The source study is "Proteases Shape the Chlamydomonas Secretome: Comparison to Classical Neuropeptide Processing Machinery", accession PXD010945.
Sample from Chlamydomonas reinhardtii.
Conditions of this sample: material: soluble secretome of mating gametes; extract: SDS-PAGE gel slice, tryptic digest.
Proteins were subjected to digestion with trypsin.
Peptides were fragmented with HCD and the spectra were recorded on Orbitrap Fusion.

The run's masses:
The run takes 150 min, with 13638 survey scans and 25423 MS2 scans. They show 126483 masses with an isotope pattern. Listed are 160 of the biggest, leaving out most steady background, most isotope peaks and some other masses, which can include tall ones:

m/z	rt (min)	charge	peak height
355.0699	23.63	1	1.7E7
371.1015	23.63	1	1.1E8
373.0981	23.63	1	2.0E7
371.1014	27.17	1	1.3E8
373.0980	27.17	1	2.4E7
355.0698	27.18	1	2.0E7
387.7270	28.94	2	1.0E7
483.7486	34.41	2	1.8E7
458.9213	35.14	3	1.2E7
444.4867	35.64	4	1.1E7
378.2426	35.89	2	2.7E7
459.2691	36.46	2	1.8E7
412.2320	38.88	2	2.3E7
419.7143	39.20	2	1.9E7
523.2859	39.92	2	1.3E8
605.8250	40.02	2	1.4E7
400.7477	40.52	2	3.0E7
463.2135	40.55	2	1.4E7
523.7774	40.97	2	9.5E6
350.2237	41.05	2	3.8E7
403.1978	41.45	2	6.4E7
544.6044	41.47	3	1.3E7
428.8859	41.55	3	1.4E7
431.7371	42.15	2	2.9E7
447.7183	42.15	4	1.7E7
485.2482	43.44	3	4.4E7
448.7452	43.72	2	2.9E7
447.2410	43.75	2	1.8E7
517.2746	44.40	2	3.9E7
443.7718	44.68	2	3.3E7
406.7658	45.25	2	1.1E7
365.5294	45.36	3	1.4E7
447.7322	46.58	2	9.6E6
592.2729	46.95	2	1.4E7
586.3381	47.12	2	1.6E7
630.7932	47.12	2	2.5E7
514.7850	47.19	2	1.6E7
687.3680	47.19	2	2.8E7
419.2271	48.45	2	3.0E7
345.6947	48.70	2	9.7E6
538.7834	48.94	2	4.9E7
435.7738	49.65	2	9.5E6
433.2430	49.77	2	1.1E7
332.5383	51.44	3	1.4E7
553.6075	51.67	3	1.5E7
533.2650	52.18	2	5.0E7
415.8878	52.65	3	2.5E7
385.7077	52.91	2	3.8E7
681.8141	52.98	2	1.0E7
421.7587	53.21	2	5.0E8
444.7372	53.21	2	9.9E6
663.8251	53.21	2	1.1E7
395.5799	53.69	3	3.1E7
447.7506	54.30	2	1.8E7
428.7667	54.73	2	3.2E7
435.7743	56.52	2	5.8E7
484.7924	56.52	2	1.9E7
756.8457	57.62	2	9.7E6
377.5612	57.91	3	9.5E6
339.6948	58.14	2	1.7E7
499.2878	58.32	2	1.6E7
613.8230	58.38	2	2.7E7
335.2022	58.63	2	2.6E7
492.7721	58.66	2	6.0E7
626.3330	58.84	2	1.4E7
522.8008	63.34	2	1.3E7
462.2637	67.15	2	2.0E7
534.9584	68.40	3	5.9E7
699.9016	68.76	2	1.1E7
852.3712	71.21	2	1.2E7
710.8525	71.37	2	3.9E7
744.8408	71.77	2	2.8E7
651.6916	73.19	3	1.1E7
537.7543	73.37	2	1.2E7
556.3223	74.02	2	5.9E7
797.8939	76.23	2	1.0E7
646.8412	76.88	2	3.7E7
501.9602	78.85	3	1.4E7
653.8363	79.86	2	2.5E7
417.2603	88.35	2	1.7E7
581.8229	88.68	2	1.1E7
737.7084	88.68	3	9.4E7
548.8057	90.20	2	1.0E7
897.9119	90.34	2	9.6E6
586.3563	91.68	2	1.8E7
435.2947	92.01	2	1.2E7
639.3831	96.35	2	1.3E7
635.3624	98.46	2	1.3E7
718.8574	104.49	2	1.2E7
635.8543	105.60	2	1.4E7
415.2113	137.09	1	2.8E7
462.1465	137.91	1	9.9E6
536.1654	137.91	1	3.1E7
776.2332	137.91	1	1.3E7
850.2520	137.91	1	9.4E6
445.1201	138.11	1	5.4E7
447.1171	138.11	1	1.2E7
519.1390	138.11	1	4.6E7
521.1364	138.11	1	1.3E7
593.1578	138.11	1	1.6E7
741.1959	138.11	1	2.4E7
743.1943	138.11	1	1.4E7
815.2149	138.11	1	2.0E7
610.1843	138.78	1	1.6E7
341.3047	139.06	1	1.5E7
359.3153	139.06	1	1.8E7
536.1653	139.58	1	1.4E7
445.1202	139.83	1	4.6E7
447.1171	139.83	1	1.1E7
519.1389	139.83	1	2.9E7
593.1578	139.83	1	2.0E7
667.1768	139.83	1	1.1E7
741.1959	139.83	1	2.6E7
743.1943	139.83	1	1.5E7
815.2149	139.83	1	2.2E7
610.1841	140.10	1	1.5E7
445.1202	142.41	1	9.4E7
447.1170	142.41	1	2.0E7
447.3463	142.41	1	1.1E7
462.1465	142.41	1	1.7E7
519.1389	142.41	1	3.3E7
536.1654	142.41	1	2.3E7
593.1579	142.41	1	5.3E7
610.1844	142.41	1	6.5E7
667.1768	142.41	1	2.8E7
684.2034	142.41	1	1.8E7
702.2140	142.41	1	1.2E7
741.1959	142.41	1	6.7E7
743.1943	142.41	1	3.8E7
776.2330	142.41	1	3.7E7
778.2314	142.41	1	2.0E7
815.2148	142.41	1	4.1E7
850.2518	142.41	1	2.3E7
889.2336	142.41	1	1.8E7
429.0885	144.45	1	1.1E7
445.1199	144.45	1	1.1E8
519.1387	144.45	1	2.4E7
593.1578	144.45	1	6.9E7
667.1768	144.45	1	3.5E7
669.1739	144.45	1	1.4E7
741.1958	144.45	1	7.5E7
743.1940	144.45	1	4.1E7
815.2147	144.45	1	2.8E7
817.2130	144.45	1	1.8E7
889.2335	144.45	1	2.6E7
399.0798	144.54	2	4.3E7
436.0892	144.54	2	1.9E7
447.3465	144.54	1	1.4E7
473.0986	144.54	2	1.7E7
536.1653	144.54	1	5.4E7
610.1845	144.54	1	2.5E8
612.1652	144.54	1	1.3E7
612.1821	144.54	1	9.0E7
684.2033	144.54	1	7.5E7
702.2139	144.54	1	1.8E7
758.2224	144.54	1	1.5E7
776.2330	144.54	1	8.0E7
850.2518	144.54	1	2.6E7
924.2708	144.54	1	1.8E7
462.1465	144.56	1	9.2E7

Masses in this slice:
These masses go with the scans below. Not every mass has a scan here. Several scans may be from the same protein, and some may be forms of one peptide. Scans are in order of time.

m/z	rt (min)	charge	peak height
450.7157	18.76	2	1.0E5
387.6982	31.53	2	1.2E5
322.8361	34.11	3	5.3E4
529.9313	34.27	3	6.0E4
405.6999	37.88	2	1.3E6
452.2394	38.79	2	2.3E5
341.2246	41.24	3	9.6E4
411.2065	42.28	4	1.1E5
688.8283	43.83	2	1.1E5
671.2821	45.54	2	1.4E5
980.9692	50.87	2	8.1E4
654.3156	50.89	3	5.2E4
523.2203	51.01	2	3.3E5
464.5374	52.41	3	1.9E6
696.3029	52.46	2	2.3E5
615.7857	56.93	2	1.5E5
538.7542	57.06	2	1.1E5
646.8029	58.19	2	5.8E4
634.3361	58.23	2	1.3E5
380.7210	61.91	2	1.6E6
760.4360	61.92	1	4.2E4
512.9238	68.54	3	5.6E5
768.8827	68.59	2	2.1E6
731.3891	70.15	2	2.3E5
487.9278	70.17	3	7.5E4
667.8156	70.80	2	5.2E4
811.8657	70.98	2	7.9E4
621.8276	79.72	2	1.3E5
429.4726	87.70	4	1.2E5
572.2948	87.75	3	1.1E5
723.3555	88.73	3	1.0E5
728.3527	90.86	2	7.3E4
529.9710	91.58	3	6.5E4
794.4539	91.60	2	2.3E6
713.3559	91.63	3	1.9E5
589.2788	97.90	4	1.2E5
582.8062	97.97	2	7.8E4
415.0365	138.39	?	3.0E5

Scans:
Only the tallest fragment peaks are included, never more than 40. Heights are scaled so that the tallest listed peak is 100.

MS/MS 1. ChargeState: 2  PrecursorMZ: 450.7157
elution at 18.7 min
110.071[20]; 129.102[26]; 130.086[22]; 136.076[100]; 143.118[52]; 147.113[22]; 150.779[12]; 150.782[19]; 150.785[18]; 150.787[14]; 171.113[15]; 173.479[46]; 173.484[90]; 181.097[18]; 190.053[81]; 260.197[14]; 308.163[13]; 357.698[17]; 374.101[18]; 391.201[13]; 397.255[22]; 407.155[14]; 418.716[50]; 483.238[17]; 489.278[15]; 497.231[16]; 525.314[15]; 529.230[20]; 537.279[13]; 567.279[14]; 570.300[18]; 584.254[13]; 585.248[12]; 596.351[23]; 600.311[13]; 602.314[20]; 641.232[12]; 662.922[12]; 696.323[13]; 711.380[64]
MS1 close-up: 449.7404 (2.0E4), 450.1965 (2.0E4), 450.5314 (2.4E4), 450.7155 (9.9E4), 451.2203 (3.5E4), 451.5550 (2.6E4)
Ion assignments: y1 at 147.113, y2 at 260.197, y3 at 397.255, y4 at 525.314, y5 at 596.351, y6 at 711.380, b1 at 190.053, b5 at 641.232, y1-H2O at 129.102, y1-NH3 at 130.086, p-CH4SO^2 at 418.716, immonium H at 110.071
Suggested sequence: [Acetyl]-M[Oxidation]DAQHLK - secure
Protein: Uncharacterized protein (CHLRE_17g699600v5, A8IQL7)

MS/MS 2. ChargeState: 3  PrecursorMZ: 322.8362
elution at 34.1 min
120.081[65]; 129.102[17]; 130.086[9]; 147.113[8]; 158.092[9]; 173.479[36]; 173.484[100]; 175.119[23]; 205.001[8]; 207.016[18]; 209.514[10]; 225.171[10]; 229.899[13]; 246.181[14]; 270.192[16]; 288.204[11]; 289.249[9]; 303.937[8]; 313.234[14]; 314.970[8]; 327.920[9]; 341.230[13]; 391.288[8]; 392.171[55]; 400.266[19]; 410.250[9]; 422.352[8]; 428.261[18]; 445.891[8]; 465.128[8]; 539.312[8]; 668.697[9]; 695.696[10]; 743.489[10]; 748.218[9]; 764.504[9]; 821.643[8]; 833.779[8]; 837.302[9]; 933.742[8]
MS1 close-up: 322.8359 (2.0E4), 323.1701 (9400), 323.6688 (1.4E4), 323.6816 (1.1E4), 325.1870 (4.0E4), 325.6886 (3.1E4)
Ion assignments: y1 at 175.119, y3 at 392.171, b2 at 270.192, b3 at 341.230, b4 at 428.261, y1-NH3 at 158.092, b4-H2O at 410.250, a3 at 313.234, a4 at 400.266, immonium F at 120.081
Suggested sequence: RLASFGC[Carbamidomethyl]R - secure
Protein: Carbamoyl phosphate synthase arginine-specific small chain (CHLRE_06g308500v5, A8IMN5)

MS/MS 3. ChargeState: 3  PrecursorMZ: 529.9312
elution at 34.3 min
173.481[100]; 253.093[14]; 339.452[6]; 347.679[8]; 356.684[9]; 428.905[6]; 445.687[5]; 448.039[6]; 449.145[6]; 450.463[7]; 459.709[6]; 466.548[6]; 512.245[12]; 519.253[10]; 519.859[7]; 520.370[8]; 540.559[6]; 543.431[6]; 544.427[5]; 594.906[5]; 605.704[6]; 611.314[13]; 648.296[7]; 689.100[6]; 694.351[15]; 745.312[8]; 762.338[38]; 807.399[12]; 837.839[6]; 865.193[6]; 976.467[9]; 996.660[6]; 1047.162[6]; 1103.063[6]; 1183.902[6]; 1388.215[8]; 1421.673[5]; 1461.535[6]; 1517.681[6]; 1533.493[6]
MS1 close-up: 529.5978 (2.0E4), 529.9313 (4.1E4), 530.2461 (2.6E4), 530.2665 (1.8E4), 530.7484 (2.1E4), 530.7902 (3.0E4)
Ion assignments: y4 at 519.253, y5 at 648.296, y6 at 762.338, y8 at 976.467, b5 at 512.245, b6 at 611.314, b7^2 at 356.684, y6-NH3 at 745.312, b7-H2O at 694.351, b7-H2O^2 at 347.679
Suggested sequence: HTTTAVTINENETR selected as M+1 - probable
Protein: Secondary thiamine-phosphate synthase enzyme (CHLRE_09g396850v5, A0A2K3DD39)

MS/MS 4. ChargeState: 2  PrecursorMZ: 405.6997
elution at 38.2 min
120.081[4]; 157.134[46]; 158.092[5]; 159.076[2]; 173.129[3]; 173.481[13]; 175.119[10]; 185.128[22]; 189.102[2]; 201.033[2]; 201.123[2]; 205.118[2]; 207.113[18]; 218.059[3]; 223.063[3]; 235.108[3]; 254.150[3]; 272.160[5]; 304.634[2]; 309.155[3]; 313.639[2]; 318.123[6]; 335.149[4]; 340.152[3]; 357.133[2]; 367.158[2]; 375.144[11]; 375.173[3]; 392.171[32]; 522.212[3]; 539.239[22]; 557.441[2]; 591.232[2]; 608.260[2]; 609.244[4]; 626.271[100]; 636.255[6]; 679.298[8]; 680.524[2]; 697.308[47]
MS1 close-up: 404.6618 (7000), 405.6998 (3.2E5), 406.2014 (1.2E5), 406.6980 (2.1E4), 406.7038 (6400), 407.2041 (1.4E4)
Compared with scan 2, this peptide measures about 156.10 Da lighter. Shared peaks include that scan's y1 and y3. Moved by the same mass: that scan's b3 to 185.128 (b2 here), b4 to 272.160 (b3 here).
Ion assignments: y1 at 175.119, y2 at 335.149, y3 at 392.171, y4 at 539.239, y5 at 626.271, y5^2 at 313.639, y6 at 697.308, b2 at 185.128, b3 at 272.160, y1-NH3 at 158.092, y2-NH3 at 318.123, y3-NH3 at 375.144, y4-NH3 at 522.212, y5-H2O at 608.260, y5-NH3 at 609.244, y5-H2O^2 at 304.634, y6-H2O at 679.298, y6-H2O^2 at 340.152, b3-H2O at 254.150, a2 at 157.134, AS internal at 159.076, SF-CO internal at 207.113, GC[Carbamidomethyl] internal at 218.059, SF internal at 235.108, immonium F at 120.081
Suggested sequence: LASFGC[Carbamidomethyl]R - secure
Protein: Carbamoyl phosphate synthase arginine-specific small chain (CHLRE_06g308500v5, A8IMN5)

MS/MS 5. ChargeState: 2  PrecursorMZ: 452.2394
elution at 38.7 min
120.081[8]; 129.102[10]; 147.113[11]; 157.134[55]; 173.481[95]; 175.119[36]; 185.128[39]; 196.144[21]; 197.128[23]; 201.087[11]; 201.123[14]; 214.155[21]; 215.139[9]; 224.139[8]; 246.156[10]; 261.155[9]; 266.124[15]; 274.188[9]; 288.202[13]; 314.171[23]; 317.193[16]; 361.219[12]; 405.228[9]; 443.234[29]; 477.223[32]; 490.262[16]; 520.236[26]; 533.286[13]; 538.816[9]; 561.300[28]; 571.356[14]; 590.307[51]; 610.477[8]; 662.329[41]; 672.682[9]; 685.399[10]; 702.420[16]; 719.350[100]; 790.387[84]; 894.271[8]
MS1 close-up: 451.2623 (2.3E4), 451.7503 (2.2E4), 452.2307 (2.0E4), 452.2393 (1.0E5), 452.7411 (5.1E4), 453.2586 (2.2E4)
Ion assignments: y1 at 175.119, y2 at 246.156, y3 at 317.193, y4 at 477.223, y5 at 590.307, y6 at 719.350, y7 at 790.387, b2 at 185.128, b3 at 314.171, a2 at 157.134, p-H2O^2 at 443.234, AE internal at 201.087
Suggested sequence: IAELC[Carbamidomethyl]AAR - secure
Protein: Uncharacterized protein (CHLRE_12g547150v5, A0A2K3D6H0)

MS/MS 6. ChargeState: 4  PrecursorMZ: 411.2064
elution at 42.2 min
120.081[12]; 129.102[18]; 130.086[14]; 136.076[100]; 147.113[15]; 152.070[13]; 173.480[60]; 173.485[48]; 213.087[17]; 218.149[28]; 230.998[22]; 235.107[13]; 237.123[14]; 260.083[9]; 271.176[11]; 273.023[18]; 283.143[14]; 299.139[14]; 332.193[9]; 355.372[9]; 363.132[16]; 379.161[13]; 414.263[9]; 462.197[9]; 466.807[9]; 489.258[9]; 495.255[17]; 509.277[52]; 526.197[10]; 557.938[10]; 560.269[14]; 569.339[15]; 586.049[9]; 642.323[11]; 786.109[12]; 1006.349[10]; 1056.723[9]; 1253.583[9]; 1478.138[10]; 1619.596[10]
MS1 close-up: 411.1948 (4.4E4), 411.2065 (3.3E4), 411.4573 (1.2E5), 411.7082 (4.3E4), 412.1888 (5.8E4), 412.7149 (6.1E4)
Ion assignments: y1 at 147.113, y2 at 218.149, y5 at 569.339, y9^2 at 509.277, b4 at 379.161, b5 at 526.197, y1-H2O at 129.102, y1-NH3 at 130.086, b5-CH4SO at 462.197, a2 at 237.123, TGGM[Oxidation] internal at 363.132, HHTI internal at 489.258, immonium Y at 136.076
Suggested sequence: YTGGM[Oxidation]VPDVHHTIAK - probable
Protein: Uncharacterized protein (CHLRE_17g699600v5, A8IQL7)

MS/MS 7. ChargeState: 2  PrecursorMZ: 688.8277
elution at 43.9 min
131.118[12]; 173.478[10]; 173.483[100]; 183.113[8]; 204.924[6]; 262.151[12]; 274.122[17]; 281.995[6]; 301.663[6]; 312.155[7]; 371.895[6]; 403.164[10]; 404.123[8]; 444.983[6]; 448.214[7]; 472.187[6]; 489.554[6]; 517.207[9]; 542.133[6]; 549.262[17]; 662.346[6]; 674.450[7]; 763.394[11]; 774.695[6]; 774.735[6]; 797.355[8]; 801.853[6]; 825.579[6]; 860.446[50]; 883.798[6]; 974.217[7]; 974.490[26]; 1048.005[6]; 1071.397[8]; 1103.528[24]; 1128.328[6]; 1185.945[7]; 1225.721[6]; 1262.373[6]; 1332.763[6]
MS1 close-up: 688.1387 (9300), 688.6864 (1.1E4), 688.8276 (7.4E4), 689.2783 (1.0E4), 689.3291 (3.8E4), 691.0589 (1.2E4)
Ion assignments: y2 at 262.151, y4 at 448.214, y5 at 549.262, y6 at 662.346, y7 at 763.394, y8 at 860.446, y9 at 974.490, y10 at 1103.528, b2 at 274.122, b3 at 403.164, b4 at 517.207, C[Carbamidomethyl]EN internal at 404.123
Suggested sequence: LC[Carbamidomethyl]ENPTLTGESR - secure
Protein: Thylakoid lumenal 17.4 kDa protein, chloroplastic (CHLRE_09g404000v5, A0A2K3DCL9)

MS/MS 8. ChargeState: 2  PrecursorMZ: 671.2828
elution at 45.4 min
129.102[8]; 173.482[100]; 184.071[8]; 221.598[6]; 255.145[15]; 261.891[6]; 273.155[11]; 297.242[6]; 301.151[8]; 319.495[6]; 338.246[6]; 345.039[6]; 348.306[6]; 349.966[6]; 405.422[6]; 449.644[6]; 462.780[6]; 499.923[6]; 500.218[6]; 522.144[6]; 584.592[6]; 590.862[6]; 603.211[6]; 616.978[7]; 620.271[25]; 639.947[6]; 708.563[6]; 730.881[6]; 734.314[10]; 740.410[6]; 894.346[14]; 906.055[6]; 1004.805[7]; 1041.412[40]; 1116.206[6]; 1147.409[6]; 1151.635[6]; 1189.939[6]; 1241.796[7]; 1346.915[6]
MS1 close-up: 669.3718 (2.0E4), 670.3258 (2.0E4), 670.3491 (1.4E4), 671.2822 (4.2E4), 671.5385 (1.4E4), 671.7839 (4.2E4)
Ion assignments: y5 at 620.271, y6 at 734.314, y7 at 894.346, y8 at 1041.412, b4 at 301.151, y1-H2O at 129.102, b3-H2O at 184.071, a4 at 273.155
Suggested sequence: GSGVFC[Carbamidomethyl]NPC[Carbamidomethyl]SEK - probable
Protein: Uncharacterized protein (CHLRE_17g699600v5, A8IQL7)

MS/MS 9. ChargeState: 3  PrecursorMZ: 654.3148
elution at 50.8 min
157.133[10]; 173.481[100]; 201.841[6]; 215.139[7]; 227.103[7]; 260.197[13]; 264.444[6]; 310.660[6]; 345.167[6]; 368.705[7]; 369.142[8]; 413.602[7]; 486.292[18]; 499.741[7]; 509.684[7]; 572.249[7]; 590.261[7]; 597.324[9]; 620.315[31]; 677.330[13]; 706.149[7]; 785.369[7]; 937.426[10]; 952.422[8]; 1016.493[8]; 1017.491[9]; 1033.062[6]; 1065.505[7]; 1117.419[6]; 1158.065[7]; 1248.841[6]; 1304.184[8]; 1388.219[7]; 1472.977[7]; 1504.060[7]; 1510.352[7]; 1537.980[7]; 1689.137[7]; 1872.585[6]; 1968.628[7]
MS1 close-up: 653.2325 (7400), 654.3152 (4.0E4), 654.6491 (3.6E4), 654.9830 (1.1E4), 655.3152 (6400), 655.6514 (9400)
Ion assignments: y2 at 260.197, y4 at 486.292, y9 at 1016.493, b6 at 590.261, y5-NH3 at 597.324, y9-H2O^2 at 499.741, y13-H2O^2 at 677.330, b6-H2O at 572.249, a2 at 157.133, y9 iso1 at 1017.491
Suggested sequence: LASC[Carbamidomethyl]SAVQGAGSEEQPEIK - uncertain
Protein: Uncharacterized protein (CHLRE_17g699600v5, A8IQL7), if the peptide is right

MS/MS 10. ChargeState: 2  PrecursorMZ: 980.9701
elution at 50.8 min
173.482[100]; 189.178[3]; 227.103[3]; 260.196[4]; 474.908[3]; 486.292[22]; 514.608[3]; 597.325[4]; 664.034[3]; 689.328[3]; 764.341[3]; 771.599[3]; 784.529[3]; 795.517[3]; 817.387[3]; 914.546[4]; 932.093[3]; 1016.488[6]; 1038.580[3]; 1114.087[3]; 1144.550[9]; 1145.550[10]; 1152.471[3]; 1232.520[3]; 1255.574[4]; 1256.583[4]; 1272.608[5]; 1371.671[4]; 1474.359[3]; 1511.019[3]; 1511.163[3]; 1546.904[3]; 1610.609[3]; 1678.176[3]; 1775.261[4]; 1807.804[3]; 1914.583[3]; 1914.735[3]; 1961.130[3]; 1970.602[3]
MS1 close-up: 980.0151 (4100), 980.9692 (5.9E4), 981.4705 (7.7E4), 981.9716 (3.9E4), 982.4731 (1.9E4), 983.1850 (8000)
Ion assignments: y2 at 260.196, y4 at 486.292, y9 at 1016.488, y11 at 1144.550, y12 at 1272.608, y13 at 1371.671, b7 at 689.328, b8 at 817.387, y5-NH3 at 597.325, y12-NH3 at 1255.574, y11 iso1 at 1145.550, y12-NH3 iso1 at 1256.583
Suggested sequence: LASC[Carbamidomethyl]SAVQGAGSEEQPEIK - probable
Protein: Uncharacterized protein (CHLRE_17g699600v5, A8IQL7)

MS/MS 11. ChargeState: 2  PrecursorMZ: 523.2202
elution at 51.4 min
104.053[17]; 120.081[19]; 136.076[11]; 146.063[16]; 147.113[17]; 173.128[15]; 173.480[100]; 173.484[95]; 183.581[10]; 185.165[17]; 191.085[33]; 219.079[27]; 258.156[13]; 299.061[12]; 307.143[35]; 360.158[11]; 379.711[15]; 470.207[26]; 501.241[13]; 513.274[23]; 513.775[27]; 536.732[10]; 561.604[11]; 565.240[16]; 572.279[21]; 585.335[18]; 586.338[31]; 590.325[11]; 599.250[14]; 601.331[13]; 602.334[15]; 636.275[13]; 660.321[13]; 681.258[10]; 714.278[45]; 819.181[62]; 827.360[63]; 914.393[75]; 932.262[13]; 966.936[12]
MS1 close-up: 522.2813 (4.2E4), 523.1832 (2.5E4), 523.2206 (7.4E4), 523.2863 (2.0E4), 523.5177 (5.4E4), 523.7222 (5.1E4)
Ion assignments: y1 at 147.113, y2 at 307.143, y3 at 470.207, y4 at 599.250, y5 at 714.278, y6 at 827.360, y7 at 914.393, b2 at 219.079, a2 at 191.085, immonium M at 104.053, immonium Y at 136.076
Suggested sequence: MSLDEYC[Carbamidomethyl]K - secure
Protein: Carbamoyl phosphate synthase arginine-specific small chain (CHLRE_06g308500v5, A8IMN5)

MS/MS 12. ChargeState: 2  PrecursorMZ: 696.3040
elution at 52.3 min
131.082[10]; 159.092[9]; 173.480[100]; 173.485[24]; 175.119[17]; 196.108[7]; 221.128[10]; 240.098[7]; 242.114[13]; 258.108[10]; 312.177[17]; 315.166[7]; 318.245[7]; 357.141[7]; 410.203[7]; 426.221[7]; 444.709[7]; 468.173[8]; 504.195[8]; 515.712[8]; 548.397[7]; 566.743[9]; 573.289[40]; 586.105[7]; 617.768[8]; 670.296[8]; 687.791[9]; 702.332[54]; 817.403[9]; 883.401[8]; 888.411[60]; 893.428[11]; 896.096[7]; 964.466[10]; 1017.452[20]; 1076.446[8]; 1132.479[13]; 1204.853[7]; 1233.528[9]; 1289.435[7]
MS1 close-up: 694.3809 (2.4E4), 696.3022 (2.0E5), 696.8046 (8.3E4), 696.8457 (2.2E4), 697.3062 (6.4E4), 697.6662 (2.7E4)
Ion assignments: y1 at 175.119, y2 at 312.177, y3 at 426.221, y4 at 573.289, y5 at 702.332, y6 at 888.411, y6^2 at 444.709, y7 at 1017.452, y8 at 1132.479, y8^2 at 566.743, y9 at 1233.528, b5 at 504.195, b3-H2O at 242.114, b4-H2O at 357.141, a2 at 131.082, p-NH3^2 at 687.791, immonium W at 159.092
Suggested sequence: GTTDEWEFNHR - secure
Protein: Carbamoyl phosphate synthase arginine-specific small chain (CHLRE_06g308500v5, A8IMN5)

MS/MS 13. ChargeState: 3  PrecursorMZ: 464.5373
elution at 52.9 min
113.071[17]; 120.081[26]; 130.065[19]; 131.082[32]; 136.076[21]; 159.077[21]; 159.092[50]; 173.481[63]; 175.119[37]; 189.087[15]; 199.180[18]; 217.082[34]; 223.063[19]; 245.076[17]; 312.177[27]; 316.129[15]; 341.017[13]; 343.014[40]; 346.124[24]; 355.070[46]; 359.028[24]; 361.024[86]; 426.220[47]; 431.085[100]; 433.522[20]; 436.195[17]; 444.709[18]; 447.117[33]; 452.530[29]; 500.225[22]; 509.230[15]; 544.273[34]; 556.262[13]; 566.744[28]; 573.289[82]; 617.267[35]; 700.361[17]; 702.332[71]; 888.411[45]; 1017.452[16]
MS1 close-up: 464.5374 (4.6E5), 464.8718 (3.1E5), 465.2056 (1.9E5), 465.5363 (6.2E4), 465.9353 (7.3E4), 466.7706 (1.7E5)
The same neutral mass as scan 12, at another charge. Recurring here: scan 12's y2, y3, y4, y5, y6, y6^2, y7 and y8^2.
Ion assignments: y1 at 175.119, y2 at 312.177, y3 at 426.220, y4 at 573.289, y5 at 702.332, y6 at 888.411, y6^2 at 444.709, y7 at 1017.452, y7^2 at 509.230, y8^2 at 566.744, y9^2 at 617.267, b2 at 159.077, y4-NH3 at 556.262, y6-NH3^2 at 436.195, y7-H2O^2 at 500.225, a2 at 131.082, TD-CO internal at 189.087, TD internal at 217.082, DE internal at 245.076, EW internal at 316.129, TDE internal at 346.124, immonium F at 120.081, immonium W at 159.092
Suggested sequence: GTTDEWEFNHR - secure
Protein: Carbamoyl phosphate synthase arginine-specific small chain (CHLRE_06g308500v5, A8IMN5)

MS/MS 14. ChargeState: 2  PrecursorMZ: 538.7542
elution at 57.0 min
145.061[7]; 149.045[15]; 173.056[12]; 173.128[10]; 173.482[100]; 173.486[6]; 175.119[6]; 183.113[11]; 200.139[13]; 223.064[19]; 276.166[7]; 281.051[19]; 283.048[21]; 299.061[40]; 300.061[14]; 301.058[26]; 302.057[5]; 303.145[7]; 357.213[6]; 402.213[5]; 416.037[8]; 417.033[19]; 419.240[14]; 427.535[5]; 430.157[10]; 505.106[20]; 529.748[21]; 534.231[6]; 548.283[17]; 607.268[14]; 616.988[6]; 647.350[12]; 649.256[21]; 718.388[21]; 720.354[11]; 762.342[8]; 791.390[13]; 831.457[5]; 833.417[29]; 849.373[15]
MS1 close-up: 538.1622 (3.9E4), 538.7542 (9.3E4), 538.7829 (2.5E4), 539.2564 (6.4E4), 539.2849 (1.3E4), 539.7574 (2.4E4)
Ion assignments: y1 at 175.119, y3 at 419.240, y4 at 548.283, y5 at 647.350, y6 at 718.388, y7 at 833.417, b2 at 173.056, b5 at 430.157, y3-NH3 at 402.213, a2 at 145.061, p-H2O^2 at 529.748
Suggested sequence: DGADAVEPFR - secure
Protein: Nucleoside diphosphate kinase (CHLRE_12g558700v5, A8JGW5)

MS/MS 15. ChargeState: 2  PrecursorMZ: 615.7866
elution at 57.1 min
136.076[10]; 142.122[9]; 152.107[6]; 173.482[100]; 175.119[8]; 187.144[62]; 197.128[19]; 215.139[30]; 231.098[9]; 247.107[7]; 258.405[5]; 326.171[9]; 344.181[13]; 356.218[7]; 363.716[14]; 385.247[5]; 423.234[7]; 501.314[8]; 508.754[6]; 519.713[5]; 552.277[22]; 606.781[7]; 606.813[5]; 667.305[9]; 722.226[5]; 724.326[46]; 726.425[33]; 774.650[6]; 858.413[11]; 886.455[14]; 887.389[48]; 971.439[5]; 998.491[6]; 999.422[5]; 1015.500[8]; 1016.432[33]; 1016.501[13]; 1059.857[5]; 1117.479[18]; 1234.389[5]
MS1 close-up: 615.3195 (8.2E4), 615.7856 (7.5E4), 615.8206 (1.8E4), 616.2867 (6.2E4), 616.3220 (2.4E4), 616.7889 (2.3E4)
Ion assignments: y1 at 175.119, y3 at 423.234, y4 at 552.277, y5 at 667.305, y6 at 724.326, y7 at 887.389, y8 at 1016.432, y9 at 1117.479, b2 at 215.139, b3 at 344.181, b2-H2O at 197.128, b3-H2O at 326.171, a2 at 187.144, p-H2O^2 at 606.781, TE internal at 231.098, immonium Y at 136.076
Suggested sequence: LTEYGDEFTR - secure
Protein: Nucleoside diphosphate kinase (CHLRE_12g558700v5, A8JGW5)
Probable co-eluting peptide: TLEC[Carbamidomethyl]PQGIVGR/2 at m/z 615.32, with y5 at 501.314, y7 at 726.425, y8 at 886.455, b9 at 998.491, y9 at 1015.500

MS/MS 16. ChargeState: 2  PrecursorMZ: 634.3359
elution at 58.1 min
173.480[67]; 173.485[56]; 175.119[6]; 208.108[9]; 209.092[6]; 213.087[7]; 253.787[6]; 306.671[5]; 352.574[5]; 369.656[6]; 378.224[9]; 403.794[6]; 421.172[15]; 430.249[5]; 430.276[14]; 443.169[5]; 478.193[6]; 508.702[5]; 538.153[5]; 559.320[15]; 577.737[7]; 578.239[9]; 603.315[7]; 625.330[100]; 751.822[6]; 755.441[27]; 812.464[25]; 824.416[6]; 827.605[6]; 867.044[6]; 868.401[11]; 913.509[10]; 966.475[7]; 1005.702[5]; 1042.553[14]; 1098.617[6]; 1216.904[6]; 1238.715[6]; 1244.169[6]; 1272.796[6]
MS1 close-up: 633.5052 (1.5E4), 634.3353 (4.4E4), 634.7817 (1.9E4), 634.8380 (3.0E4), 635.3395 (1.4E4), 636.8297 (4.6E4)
Ion assignments: y1 at 175.119, y4 at 430.276, y5 at 559.320, y7 at 755.441, y7^2 at 378.224, y8 at 812.464, y9 at 913.509, y10 at 1042.553, b2-H2O at 208.108, b2-NH3 at 209.092, p-H2O^2 at 625.330
Suggested sequence: QPETGPVEAALR - secure
Protein: Uncharacterized protein (CHLRE_12g547150v5, A0A2K3D6H0)

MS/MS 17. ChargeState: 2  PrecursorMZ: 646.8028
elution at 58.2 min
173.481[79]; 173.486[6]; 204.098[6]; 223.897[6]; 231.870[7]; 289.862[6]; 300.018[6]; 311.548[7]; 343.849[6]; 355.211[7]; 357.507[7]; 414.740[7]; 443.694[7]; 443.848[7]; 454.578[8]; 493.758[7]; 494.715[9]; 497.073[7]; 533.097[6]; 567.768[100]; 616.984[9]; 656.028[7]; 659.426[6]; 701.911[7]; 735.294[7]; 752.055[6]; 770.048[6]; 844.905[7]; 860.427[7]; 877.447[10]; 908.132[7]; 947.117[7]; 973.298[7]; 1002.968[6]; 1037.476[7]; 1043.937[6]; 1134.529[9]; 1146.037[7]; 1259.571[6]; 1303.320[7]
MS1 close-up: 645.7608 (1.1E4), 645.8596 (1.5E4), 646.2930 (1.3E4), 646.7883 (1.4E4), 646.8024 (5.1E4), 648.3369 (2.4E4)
Ion assignments: y7 at 877.447, y8 at 1037.476, y9 at 1134.529, y9^2 at 567.768, y7-NH3 at 860.427
Suggested sequence: ASPC[Carbamidomethyl]C[Carbamidomethyl]LQDLTK - probable
Protein: Pherophorin domain-containing protein (CHLRE_02g095095v5, A0A2K3E1Q2)

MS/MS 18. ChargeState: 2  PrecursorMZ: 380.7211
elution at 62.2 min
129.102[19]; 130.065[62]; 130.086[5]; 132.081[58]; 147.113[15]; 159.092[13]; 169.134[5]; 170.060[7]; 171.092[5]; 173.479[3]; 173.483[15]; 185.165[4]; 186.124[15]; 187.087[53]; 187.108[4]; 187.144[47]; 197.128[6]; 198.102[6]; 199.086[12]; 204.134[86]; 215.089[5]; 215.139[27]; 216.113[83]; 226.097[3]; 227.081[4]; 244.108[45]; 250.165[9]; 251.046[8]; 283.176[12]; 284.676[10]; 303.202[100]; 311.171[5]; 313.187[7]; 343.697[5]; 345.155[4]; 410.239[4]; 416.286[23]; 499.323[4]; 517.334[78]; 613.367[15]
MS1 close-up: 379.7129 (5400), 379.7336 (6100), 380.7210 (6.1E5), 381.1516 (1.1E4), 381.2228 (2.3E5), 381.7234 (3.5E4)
Ion assignments: y1 at 147.113, y2 at 204.134, y3 at 303.202, y4 at 416.286, y5 at 517.334, b2 at 244.108, b3 at 345.155, y1-H2O at 129.102, y1-NH3 at 130.086, y2-H2O at 186.124, y2-NH3 at 187.108, y5-H2O at 499.323, y5-H2O^2 at 250.165, y6-NH3^2 at 343.697, b2-H2O at 226.097, a2 at 216.113, TI-CO internal at 187.144, TI-H2O internal at 197.128, TI internal at 215.139, immonium W at 159.092
Suggested sequence: GWTIVGK - secure
Protein: Carbamoyl phosphate synthase arginine-specific small chain (CHLRE_06g308500v5, A8IMN5)

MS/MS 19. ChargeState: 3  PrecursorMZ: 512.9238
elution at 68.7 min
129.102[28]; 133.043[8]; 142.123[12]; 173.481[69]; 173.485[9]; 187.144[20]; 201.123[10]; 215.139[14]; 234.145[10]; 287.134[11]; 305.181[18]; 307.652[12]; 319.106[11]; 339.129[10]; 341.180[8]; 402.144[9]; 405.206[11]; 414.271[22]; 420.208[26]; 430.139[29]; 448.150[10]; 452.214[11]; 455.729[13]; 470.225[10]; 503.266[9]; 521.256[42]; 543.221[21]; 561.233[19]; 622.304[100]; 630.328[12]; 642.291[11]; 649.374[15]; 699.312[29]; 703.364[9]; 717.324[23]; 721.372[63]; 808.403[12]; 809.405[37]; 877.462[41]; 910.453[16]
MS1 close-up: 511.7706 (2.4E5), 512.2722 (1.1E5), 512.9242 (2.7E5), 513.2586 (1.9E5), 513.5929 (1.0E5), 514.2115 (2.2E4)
Ion assignments: y2 at 234.145, y3 at 305.181, y4 at 420.208, y5 at 521.256, y6 at 622.304, y7 at 721.372, y9 at 877.462, b4 at 448.150, b5 at 561.233, b7 at 717.324, y1-H2O at 129.102, y7-H2O at 703.364, b4-H2O at 430.139, b5-H2O at 543.221, b6-H2O at 642.291, b7-H2O at 699.312, VT internal at 201.123, TGC[Carbamidomethyl] internal at 319.106, immonium C(cam) at 133.043
Suggested sequence: ETGC[Carbamidomethyl]LVGVVTTDASK - secure
Protein: Carbamoyl phosphate synthase arginine-specific small chain (CHLRE_06g308500v5, A8IMN5)

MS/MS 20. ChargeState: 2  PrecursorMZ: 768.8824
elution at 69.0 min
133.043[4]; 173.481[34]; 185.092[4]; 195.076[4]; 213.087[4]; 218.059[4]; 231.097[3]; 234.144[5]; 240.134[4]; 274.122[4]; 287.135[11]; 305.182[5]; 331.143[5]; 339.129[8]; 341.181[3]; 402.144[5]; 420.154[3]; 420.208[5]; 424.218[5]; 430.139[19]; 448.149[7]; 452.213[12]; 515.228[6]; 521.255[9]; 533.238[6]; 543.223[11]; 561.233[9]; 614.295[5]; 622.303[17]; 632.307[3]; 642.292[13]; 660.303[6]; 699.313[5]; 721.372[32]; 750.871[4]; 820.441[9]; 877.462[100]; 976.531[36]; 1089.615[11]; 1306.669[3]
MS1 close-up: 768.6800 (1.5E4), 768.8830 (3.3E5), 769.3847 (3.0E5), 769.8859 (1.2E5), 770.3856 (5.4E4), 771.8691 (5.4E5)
Same neutral mass as scan 19, at another charge and at about the same time. The peaks in common include scan 19's b5, y2, y3, y4, y5, y6, y7 and y9.
Ion assignments: y2 at 234.144, y3 at 305.182, y4 at 420.208, y5 at 521.255, y6 at 622.303, y7 at 721.372, y8 at 820.441, y9 at 877.462, y10 at 976.531, y11 at 1089.615, y13 at 1306.669, b2 at 231.097, b4 at 448.149, b5 at 561.233, b6 at 660.303, b2-H2O at 213.087, b4-H2O at 430.139, b5-H2O at 543.223, b6-H2O at 642.292, b7-H2O at 699.313, a4 at 420.154, a5 at 533.238, a6 at 632.307, GC[Carbamidomethyl] internal at 218.059, C[Carbamidomethyl]L internal at 274.122, GC[Carbamidomethyl]L internal at 331.143, immonium C(cam) at 133.043
Suggested sequence: ETGC[Carbamidomethyl]LVGVVTTDASK - secure
Protein: Carbamoyl phosphate synthase arginine-specific small chain (CHLRE_06g308500v5, A8IMN5)

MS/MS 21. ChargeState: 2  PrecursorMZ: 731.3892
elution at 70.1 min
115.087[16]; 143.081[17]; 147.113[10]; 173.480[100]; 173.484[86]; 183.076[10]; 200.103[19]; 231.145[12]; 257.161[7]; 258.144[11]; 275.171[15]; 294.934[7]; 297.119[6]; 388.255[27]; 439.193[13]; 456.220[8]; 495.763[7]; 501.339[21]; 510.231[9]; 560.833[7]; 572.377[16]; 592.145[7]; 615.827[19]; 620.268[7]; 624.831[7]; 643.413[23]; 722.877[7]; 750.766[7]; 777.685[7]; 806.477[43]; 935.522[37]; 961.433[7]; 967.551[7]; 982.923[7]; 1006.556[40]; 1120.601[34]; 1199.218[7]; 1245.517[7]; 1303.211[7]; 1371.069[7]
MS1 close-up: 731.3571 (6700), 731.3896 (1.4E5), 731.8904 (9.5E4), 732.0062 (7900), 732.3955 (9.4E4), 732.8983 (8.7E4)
Ion assignments: y1 at 147.113, y2 at 275.171, y3 at 388.255, y4 at 501.339, y5 at 572.377, y6 at 643.413, y7 at 806.477, y8 at 935.522, y9 at 1006.556, y10 at 1120.601, y11^2 at 624.831, b2 at 143.081, b5 at 456.220, b10 at 961.433, y2-H2O at 257.161, y2-NH3 at 258.144, y11-H2O^2 at 615.827, b5-NH3 at 439.193, b6-NH3 at 510.231, a2 at 115.087, p-NH3^2 at 722.877, AQ internal at 200.103
Suggested sequence: AAAQNAEYAALLQK - secure
Protein: Uncharacterized protein (CHLRE_17g699600v5, A8IQL7)

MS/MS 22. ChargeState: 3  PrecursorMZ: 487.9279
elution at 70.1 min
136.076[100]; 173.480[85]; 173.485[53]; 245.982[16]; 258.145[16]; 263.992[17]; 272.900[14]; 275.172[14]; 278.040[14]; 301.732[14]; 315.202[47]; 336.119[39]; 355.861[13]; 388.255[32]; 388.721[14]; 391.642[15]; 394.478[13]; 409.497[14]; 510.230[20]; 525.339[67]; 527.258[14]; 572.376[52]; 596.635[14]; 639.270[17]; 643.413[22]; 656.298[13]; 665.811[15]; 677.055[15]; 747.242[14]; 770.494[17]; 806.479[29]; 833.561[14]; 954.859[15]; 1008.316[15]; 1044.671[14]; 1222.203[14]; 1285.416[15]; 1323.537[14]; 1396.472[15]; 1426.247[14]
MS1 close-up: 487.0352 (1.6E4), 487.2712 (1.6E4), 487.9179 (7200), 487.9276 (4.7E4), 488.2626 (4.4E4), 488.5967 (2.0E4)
The same neutral mass as scan 21, at another charge and at about the same time. Recurring here: scan 21's y2, y3, y5, y6 and y7.
Ion assignments: y2 at 275.172, y3 at 388.255, y5 at 572.376, y6 at 643.413, y7 at 806.479, b6 at 527.258, b7 at 656.298, y2-NH3 at 258.145, b6-NH3 at 510.230, b7-NH3 at 639.270, immonium Y at 136.076
Suggested sequence: AAAQNAEYAALLQK - probable
Protein: Uncharacterized protein (CHLRE_17g699600v5, A8IQL7)

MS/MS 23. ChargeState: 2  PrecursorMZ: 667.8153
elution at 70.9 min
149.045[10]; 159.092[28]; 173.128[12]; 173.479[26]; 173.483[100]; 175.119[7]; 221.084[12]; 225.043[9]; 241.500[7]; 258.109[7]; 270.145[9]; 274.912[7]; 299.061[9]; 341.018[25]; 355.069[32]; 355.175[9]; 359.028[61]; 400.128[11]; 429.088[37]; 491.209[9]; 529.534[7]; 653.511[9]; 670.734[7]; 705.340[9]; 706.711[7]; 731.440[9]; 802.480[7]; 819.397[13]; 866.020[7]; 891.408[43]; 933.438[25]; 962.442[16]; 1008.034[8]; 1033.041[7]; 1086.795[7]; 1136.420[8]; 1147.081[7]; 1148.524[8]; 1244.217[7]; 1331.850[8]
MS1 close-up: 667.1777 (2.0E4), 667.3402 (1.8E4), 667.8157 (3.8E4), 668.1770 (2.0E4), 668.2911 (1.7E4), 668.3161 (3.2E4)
Ion assignments: y5 at 491.209, y7 at 705.340, y9 at 891.408, y10 at 962.442, y11 at 1148.524, b3-H2O at 355.175, immonium W at 159.092
Suggested sequence: VSWAGELTDGDGK - probable
Protein: Activator of Hsp90 ATPase AHSA1-like N-terminal domain-containing protein (CHLRE_03g199300v5, A0A2K3DZH5)

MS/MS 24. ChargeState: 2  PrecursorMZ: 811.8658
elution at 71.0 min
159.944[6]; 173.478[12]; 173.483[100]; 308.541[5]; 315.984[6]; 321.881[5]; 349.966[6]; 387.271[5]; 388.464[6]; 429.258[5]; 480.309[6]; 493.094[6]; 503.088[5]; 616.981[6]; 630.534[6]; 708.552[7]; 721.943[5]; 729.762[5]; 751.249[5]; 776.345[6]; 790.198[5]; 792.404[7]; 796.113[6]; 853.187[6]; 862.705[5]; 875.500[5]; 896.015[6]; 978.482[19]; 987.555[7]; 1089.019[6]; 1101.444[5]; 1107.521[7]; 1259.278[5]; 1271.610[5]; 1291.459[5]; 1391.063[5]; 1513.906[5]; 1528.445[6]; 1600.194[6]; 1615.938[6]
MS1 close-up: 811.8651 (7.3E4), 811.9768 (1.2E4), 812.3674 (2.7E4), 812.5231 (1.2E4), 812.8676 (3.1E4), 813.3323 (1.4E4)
Ion assignments: y3 at 387.271, y7 at 792.404, y8 at 978.482, y9 at 1107.521, y15^2 at 776.345
Suggested sequence: AGGEGGSEWSC[Carbamidomethyl]ASVLR - probable
Protein: Pre-mRNA-processing factor 19 (CHLRE_02g073650v5, A8I9S6)

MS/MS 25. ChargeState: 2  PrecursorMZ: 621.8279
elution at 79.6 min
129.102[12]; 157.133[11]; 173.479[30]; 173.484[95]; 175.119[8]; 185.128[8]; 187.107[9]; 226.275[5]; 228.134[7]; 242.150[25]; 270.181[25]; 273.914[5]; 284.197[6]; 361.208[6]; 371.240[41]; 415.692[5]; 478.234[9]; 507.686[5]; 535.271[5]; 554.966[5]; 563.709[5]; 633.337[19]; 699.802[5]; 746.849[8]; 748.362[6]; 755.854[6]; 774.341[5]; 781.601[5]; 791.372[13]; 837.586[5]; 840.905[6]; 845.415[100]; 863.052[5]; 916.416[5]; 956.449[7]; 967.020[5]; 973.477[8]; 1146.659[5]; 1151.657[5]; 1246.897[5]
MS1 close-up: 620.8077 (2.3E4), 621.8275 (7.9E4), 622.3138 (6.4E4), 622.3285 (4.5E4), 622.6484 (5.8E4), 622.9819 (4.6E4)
Ion assignments: y1 at 175.119, y3 at 371.240, y5 at 633.337, y6 at 748.362, y7 at 845.415, y8 at 973.477, b3 at 270.181, y8-NH3 at 956.449, y8-H2O^2 at 478.234, y9-NH3^2 at 535.271, a2 at 129.102, IQ internal at 242.150
Suggested sequence: GVIQPDFDPVR - secure
Protein: indole-3-glycerol-phosphate synthase (CHLRE_13g602350v5, A0A2K3D197)

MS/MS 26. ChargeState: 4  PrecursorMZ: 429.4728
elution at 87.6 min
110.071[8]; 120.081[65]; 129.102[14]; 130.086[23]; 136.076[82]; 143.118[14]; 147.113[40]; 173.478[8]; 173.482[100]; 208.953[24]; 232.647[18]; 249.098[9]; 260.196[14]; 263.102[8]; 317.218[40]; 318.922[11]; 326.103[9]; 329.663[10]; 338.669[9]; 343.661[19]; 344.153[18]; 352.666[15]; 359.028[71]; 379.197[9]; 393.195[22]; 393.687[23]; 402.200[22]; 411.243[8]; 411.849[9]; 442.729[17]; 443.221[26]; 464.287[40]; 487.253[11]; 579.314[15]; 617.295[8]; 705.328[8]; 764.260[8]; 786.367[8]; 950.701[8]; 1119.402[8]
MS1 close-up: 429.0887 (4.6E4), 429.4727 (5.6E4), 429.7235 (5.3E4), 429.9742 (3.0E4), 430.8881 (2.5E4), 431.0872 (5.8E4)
Ion assignments: y1 at 147.113, y2 at 260.196, y3 at 317.218, y4 at 464.287, y4^2 at 232.647, y5 at 579.314, b6^2 at 352.666, b7^2 at 402.200, b9^2 at 487.253, y1-H2O at 129.102, y1-NH3 at 130.086, b2-NH3 at 249.098, b6-H2O^2 at 343.661, b6-NH3^2 at 344.153, b7-NH3 at 786.367, b7-H2O^2 at 393.195, b7-NH3^2 at 393.687, b8-H2O^2 at 442.729, b8-NH3^2 at 443.221, b11-H2O^2 at 617.295, DF internal at 263.102, immonium H at 110.071, immonium F at 120.081, immonium Y at 136.076
Suggested sequence: QHGPFHVVAYDFGIK - secure
Protein: Carbamoyl phosphate synthase arginine-specific small chain (CHLRE_06g308500v5, A8IMN5)

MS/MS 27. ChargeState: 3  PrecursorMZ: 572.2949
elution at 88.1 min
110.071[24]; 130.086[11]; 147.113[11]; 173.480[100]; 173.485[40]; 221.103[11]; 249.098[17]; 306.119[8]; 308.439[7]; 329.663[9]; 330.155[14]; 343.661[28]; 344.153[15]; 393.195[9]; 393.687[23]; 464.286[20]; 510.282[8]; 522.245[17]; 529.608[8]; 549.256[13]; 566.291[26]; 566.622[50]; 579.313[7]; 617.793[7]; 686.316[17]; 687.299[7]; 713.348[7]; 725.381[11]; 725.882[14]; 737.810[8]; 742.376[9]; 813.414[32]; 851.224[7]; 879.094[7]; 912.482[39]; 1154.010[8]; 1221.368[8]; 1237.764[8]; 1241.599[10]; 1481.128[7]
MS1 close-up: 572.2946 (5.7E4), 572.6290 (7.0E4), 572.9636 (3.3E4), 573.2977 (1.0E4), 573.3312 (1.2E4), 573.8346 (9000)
The same neutral mass as scan 26, at another charge and at about the same time. Recurring here: scan 26's y1, y4 and y5.
Ion assignments: y1 at 147.113, y4 at 464.286, y5 at 579.313, y6 at 742.376, y7 at 813.414, y8 at 912.482, y13^2 at 725.381, y14^3 at 529.608, y1-NH3 at 130.086, b2-NH3 at 249.098, b3-NH3 at 306.119, b5-H2O at 549.256, b6-H2O at 686.316, b6-NH3 at 687.299, b6-H2O^2 at 343.661, b6-NH3^2 at 344.153, b7-H2O^2 at 393.195, b7-NH3^2 at 393.687, p-H2O^3 at 566.291, p-NH3^3 at 566.622, immonium H at 110.071, y13^2 iso1 at 725.882
Suggested sequence: QHGPFHVVAYDFGIK - secure
Protein: Carbamoyl phosphate synthase arginine-specific small chain (CHLRE_06g308500v5, A8IMN5)

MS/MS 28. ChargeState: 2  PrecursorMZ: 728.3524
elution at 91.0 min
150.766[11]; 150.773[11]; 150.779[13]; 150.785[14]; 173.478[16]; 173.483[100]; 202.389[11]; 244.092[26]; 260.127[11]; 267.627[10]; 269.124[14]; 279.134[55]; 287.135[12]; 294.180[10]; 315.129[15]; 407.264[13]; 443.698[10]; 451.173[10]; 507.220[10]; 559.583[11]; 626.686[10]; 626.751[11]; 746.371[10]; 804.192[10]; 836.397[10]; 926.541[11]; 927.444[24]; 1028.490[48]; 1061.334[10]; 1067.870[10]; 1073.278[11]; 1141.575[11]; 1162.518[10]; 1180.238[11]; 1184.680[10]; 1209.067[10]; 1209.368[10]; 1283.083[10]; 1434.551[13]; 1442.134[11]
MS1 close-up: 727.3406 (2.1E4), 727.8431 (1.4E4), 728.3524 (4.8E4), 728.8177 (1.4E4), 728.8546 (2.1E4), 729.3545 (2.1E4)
Ion assignments: y2 at 294.180, y3 at 407.264, y7 at 927.444, y8 at 1028.490, y9 at 1141.575, b3 at 244.092, b4 at 315.129, b11 at 1162.518, a4 at 287.135
Suggested sequence: ADGALTC[Carbamidomethyl]C[Carbamidomethyl]SLLFK - secure
Protein: Uncharacterized protein (CHLRE_12g547150v5, A0A2K3D6H0)

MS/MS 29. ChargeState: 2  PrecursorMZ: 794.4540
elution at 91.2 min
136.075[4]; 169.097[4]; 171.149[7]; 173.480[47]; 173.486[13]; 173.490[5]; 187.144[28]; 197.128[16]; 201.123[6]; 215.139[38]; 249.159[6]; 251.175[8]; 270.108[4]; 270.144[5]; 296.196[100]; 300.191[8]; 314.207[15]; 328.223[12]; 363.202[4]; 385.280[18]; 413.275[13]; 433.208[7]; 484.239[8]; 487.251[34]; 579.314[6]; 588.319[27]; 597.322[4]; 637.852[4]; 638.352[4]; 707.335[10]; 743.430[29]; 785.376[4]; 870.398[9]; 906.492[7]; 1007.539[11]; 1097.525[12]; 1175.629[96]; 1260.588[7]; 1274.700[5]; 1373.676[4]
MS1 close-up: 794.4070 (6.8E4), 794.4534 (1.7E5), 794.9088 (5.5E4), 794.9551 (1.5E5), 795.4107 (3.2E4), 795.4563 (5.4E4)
Ion assignments: y7 at 743.430, y8 at 906.492, y9 at 1007.539, y11 at 1175.629, y11^2 at 588.319, y12 at 1274.700, y12^2 at 637.852, b2 at 215.139, b3 at 314.207, b4 at 413.275, y11-H2O^2 at 579.314, b2-H2O at 197.128, b3-H2O at 296.196, a2 at 187.144, a4 at 385.280, PA internal at 169.097, TV internal at 201.123, PAT internal at 270.144, TVV internal at 300.191, PATY internal at 433.208, PASEV internal at 484.239, PASEVL internal at 597.322, immonium Y at 136.075, y12^2 iso1 at 638.352
Suggested sequence: ITVVPATYPASEVLK - probable
Protein: Carbamoyl phosphate synthase arginine-specific small chain (CHLRE_06g308500v5, A8IMN5)
Probable co-eluting peptide: TLLYGGIYGYPGDAK/2 at m/z 794.41, with b3 at 328.223, y5 at 487.251, y7 at 707.335, y8 at 870.398, y11 at 1097.525, y12 at 1260.588, y13 at 1373.676

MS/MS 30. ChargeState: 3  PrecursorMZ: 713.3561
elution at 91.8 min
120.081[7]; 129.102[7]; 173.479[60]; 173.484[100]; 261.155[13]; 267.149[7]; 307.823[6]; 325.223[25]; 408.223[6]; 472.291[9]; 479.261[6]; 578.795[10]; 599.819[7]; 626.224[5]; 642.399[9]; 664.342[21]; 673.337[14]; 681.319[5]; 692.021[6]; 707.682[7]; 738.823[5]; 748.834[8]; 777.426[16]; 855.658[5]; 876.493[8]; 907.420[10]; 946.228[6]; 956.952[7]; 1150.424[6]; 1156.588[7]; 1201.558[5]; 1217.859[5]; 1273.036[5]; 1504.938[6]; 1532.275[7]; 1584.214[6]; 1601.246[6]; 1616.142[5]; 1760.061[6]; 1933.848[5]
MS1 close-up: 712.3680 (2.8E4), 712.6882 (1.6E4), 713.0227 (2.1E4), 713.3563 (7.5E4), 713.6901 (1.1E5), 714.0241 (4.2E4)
Ion assignments: y3 at 261.155, y4 at 408.223, y5 at 479.261, y7 at 664.342, y8 at 777.426, y9 at 876.493, y12^2 at 599.819, y13^2 at 673.337, y14^2 at 748.834, y17^2 at 907.420, y18^2 at 956.952, b3 at 325.223, b4 at 472.291, b6 at 642.399, b12^2 at 681.319, y1-H2O at 129.102, p-CH4SO^3 at 692.021, p-NH3^3 at 707.682, immonium F at 120.081
Suggested sequence: KPVFGIC[Trioxidation]M[Oxidation]GHQVLGQAFGGK - probable
Protein: Carbamoyl phosphate synthase arginine-specific small chain (CHLRE_06g308500v5, A8IMN5)

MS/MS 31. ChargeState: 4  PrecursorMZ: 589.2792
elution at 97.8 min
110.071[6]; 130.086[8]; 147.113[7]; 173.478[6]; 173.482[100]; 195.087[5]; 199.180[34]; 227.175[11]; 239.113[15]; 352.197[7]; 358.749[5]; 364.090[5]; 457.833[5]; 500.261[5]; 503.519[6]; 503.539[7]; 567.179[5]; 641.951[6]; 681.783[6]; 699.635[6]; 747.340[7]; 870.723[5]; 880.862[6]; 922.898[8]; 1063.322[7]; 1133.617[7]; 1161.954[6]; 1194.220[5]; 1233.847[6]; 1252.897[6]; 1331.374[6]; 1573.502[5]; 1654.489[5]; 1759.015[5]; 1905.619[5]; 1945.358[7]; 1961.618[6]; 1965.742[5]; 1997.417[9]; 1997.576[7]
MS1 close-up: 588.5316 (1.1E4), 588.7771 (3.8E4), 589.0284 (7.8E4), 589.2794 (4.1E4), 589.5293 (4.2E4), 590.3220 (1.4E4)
Ion assignments: -
Suggested sequence: no reliable match

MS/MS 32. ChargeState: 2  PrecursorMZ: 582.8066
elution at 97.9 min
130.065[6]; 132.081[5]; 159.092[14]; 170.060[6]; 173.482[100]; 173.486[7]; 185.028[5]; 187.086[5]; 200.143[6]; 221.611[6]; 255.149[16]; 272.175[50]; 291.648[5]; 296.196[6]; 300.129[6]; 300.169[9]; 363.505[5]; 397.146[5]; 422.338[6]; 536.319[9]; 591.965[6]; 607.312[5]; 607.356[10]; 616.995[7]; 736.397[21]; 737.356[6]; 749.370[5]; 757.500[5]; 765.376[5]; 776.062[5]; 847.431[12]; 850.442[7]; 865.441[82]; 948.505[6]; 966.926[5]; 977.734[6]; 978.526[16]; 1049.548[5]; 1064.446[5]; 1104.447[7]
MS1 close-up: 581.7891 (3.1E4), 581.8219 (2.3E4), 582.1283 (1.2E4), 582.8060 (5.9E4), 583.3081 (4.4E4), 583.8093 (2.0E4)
Ion assignments: y4 at 536.319, y5 at 607.356, y6 at 736.397, y7 at 865.441, y8 at 978.526, b2 at 300.169, y7-H2O at 847.431, a2 at 272.175, immonium W at 159.092
Suggested sequence: WIEEAFTLR - secure
Protein: Uncharacterized protein (CHLRE_17g699600v5, A8IQL7)

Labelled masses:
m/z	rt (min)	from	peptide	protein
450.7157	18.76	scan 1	[Acetyl]-M[Oxidation]DAQHLK	Uncharacterized protein (A8IQL7)
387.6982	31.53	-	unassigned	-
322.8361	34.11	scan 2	RLASFGC[Carbamidomethyl]R	Carbamoyl phosphate synthase arginine-specific small chain (A8IMN5)
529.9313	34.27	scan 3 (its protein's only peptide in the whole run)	HTTTAVTINENETR selected as M+1	Secondary thiamine-phosphate synthase enzyme (A0A2K3DD39) (rests on one peptide)
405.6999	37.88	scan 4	LASFGC[Carbamidomethyl]R	Carbamoyl phosphate synthase arginine-specific small chain (A8IMN5)
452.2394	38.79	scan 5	IAELC[Carbamidomethyl]AAR	Uncharacterized protein (A0A2K3D6H0)
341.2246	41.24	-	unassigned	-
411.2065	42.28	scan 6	YTGGM[Oxidation]VPDVHHTIAK	Uncharacterized protein (A8IQL7)
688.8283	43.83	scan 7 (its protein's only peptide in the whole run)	LC[Carbamidomethyl]ENPTLTGESR	Thylakoid lumenal 17.4 kDa protein, chloroplastic (A0A2K3DCL9) (rests on one peptide)
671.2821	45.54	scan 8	GSGVFC[Carbamidomethyl]NPC[Carbamidomethyl]SEK	Uncharacterized protein (A8IQL7)
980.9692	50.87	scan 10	LASC[Carbamidomethyl]SAVQGAGSEEQPEIK	Uncharacterized protein (A8IQL7)
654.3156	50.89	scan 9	LASC[Carbamidomethyl]SAVQGAGSEEQPEIK (uncertain)	Uncharacterized protein (A8IQL7), if the peptide is right
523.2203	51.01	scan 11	MSLDEYC[Carbamidomethyl]K	Carbamoyl phosphate synthase arginine-specific small chain (A8IMN5)
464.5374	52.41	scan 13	GTTDEWEFNHR	Carbamoyl phosphate synthase arginine-specific small chain (A8IMN5)
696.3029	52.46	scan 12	GTTDEWEFNHR	Carbamoyl phosphate synthase arginine-specific small chain (A8IMN5)
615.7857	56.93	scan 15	LTEYGDEFTR	Nucleoside diphosphate kinase (A8JGW5)
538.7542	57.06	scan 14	DGADAVEPFR	Nucleoside diphosphate kinase (A8JGW5)
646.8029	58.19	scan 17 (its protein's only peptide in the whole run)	ASPC[Carbamidomethyl]C[Carbamidomethyl]LQDLTK	Pherophorin domain-containing protein (A0A2K3E1Q2) (rests on one peptide)
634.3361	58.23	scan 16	QPETGPVEAALR	Uncharacterized protein (A0A2K3D6H0)
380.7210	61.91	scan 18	GWTIVGK	Carbamoyl phosphate synthase arginine-specific small chain (A8IMN5)
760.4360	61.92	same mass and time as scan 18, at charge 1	GWTIVGK	Carbamoyl phosphate synthase arginine-specific small chain (A8IMN5)
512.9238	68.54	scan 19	ETGC[Carbamidomethyl]LVGVVTTDASK	Carbamoyl phosphate synthase arginine-specific small chain (A8IMN5)
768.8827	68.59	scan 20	ETGC[Carbamidomethyl]LVGVVTTDASK	Carbamoyl phosphate synthase arginine-specific small chain (A8IMN5)
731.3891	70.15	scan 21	AAAQNAEYAALLQK	Uncharacterized protein (A8IQL7)
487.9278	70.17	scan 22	AAAQNAEYAALLQK	Uncharacterized protein (A8IQL7)
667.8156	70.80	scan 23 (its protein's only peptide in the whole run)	VSWAGELTDGDGK	Activator of Hsp90 ATPase AHSA1-like N-terminal domain-containing protein (A0A2K3DZH5) (rests on one peptide)
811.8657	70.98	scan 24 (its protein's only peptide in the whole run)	AGGEGGSEWSC[Carbamidomethyl]ASVLR	Pre-mRNA-processing factor 19 (A8I9S6) (rests on one peptide)
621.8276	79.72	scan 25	GVIQPDFDPVR	indole-3-glycerol-phosphate synthase (A0A2K3D197)
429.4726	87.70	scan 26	QHGPFHVVAYDFGIK	Carbamoyl phosphate synthase arginine-specific small chain (A8IMN5)
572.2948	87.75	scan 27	QHGPFHVVAYDFGIK	Carbamoyl phosphate synthase arginine-specific small chain (A8IMN5)
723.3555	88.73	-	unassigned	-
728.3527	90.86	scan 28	ADGALTC[Carbamidomethyl]C[Carbamidomethyl]SLLFK	Uncharacterized protein (A0A2K3D6H0)
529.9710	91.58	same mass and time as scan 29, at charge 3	ITVVPATYPASEVLK	Carbamoyl phosphate synthase arginine-specific small chain (A8IMN5)
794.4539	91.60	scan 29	ITVVPATYPASEVLK	Carbamoyl phosphate synthase arginine-specific small chain (A8IMN5)
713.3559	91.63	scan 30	KPVFGIC[Trioxidation]M[Oxidation]GHQVLGQAFGGK	Carbamoyl phosphate synthase arginine-specific small chain (A8IMN5)
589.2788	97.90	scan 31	unassigned	-
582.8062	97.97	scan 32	WIEEAFTLR	Uncharacterized protein (A8IQL7)
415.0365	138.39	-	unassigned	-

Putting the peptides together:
- Scans 1, 6, 8, 10, 21, 22 and 32: 6 peptides of Uncharacterized protein (CHLRE_17g699600v5, A8IQL7). These scans cover residues 2-8, 65-83 and 247-296 of its 360 residues. Scan 9 may belong here too.
- Scans 2, 4, 11, 12, 13, 18, 19, 20, 26, 27, 29 and 30: 9 peptides of Carbamoyl phosphate synthase arginine-specific small chain (CHLRE_06g308500v5, A8IMN5). These scans cover residues 174-181, 202-216, 227-233, 250-260, 266-280, 286-308 and 340-359 of its 461 residues.
- Scans 5, 16 and 28: 3 peptides of Uncharacterized protein (CHLRE_12g547150v5, A0A2K3D6H0). These scans cover residues 48-59, 228-235 and 250-262 of its 278 residues.
- Scans 14 and 15: 2 peptides of Nucleoside diphosphate kinase (CHLRE_12g558700v5, A8JGW5). These scans cover residues 75-84 and 315-324 of its 380 residues.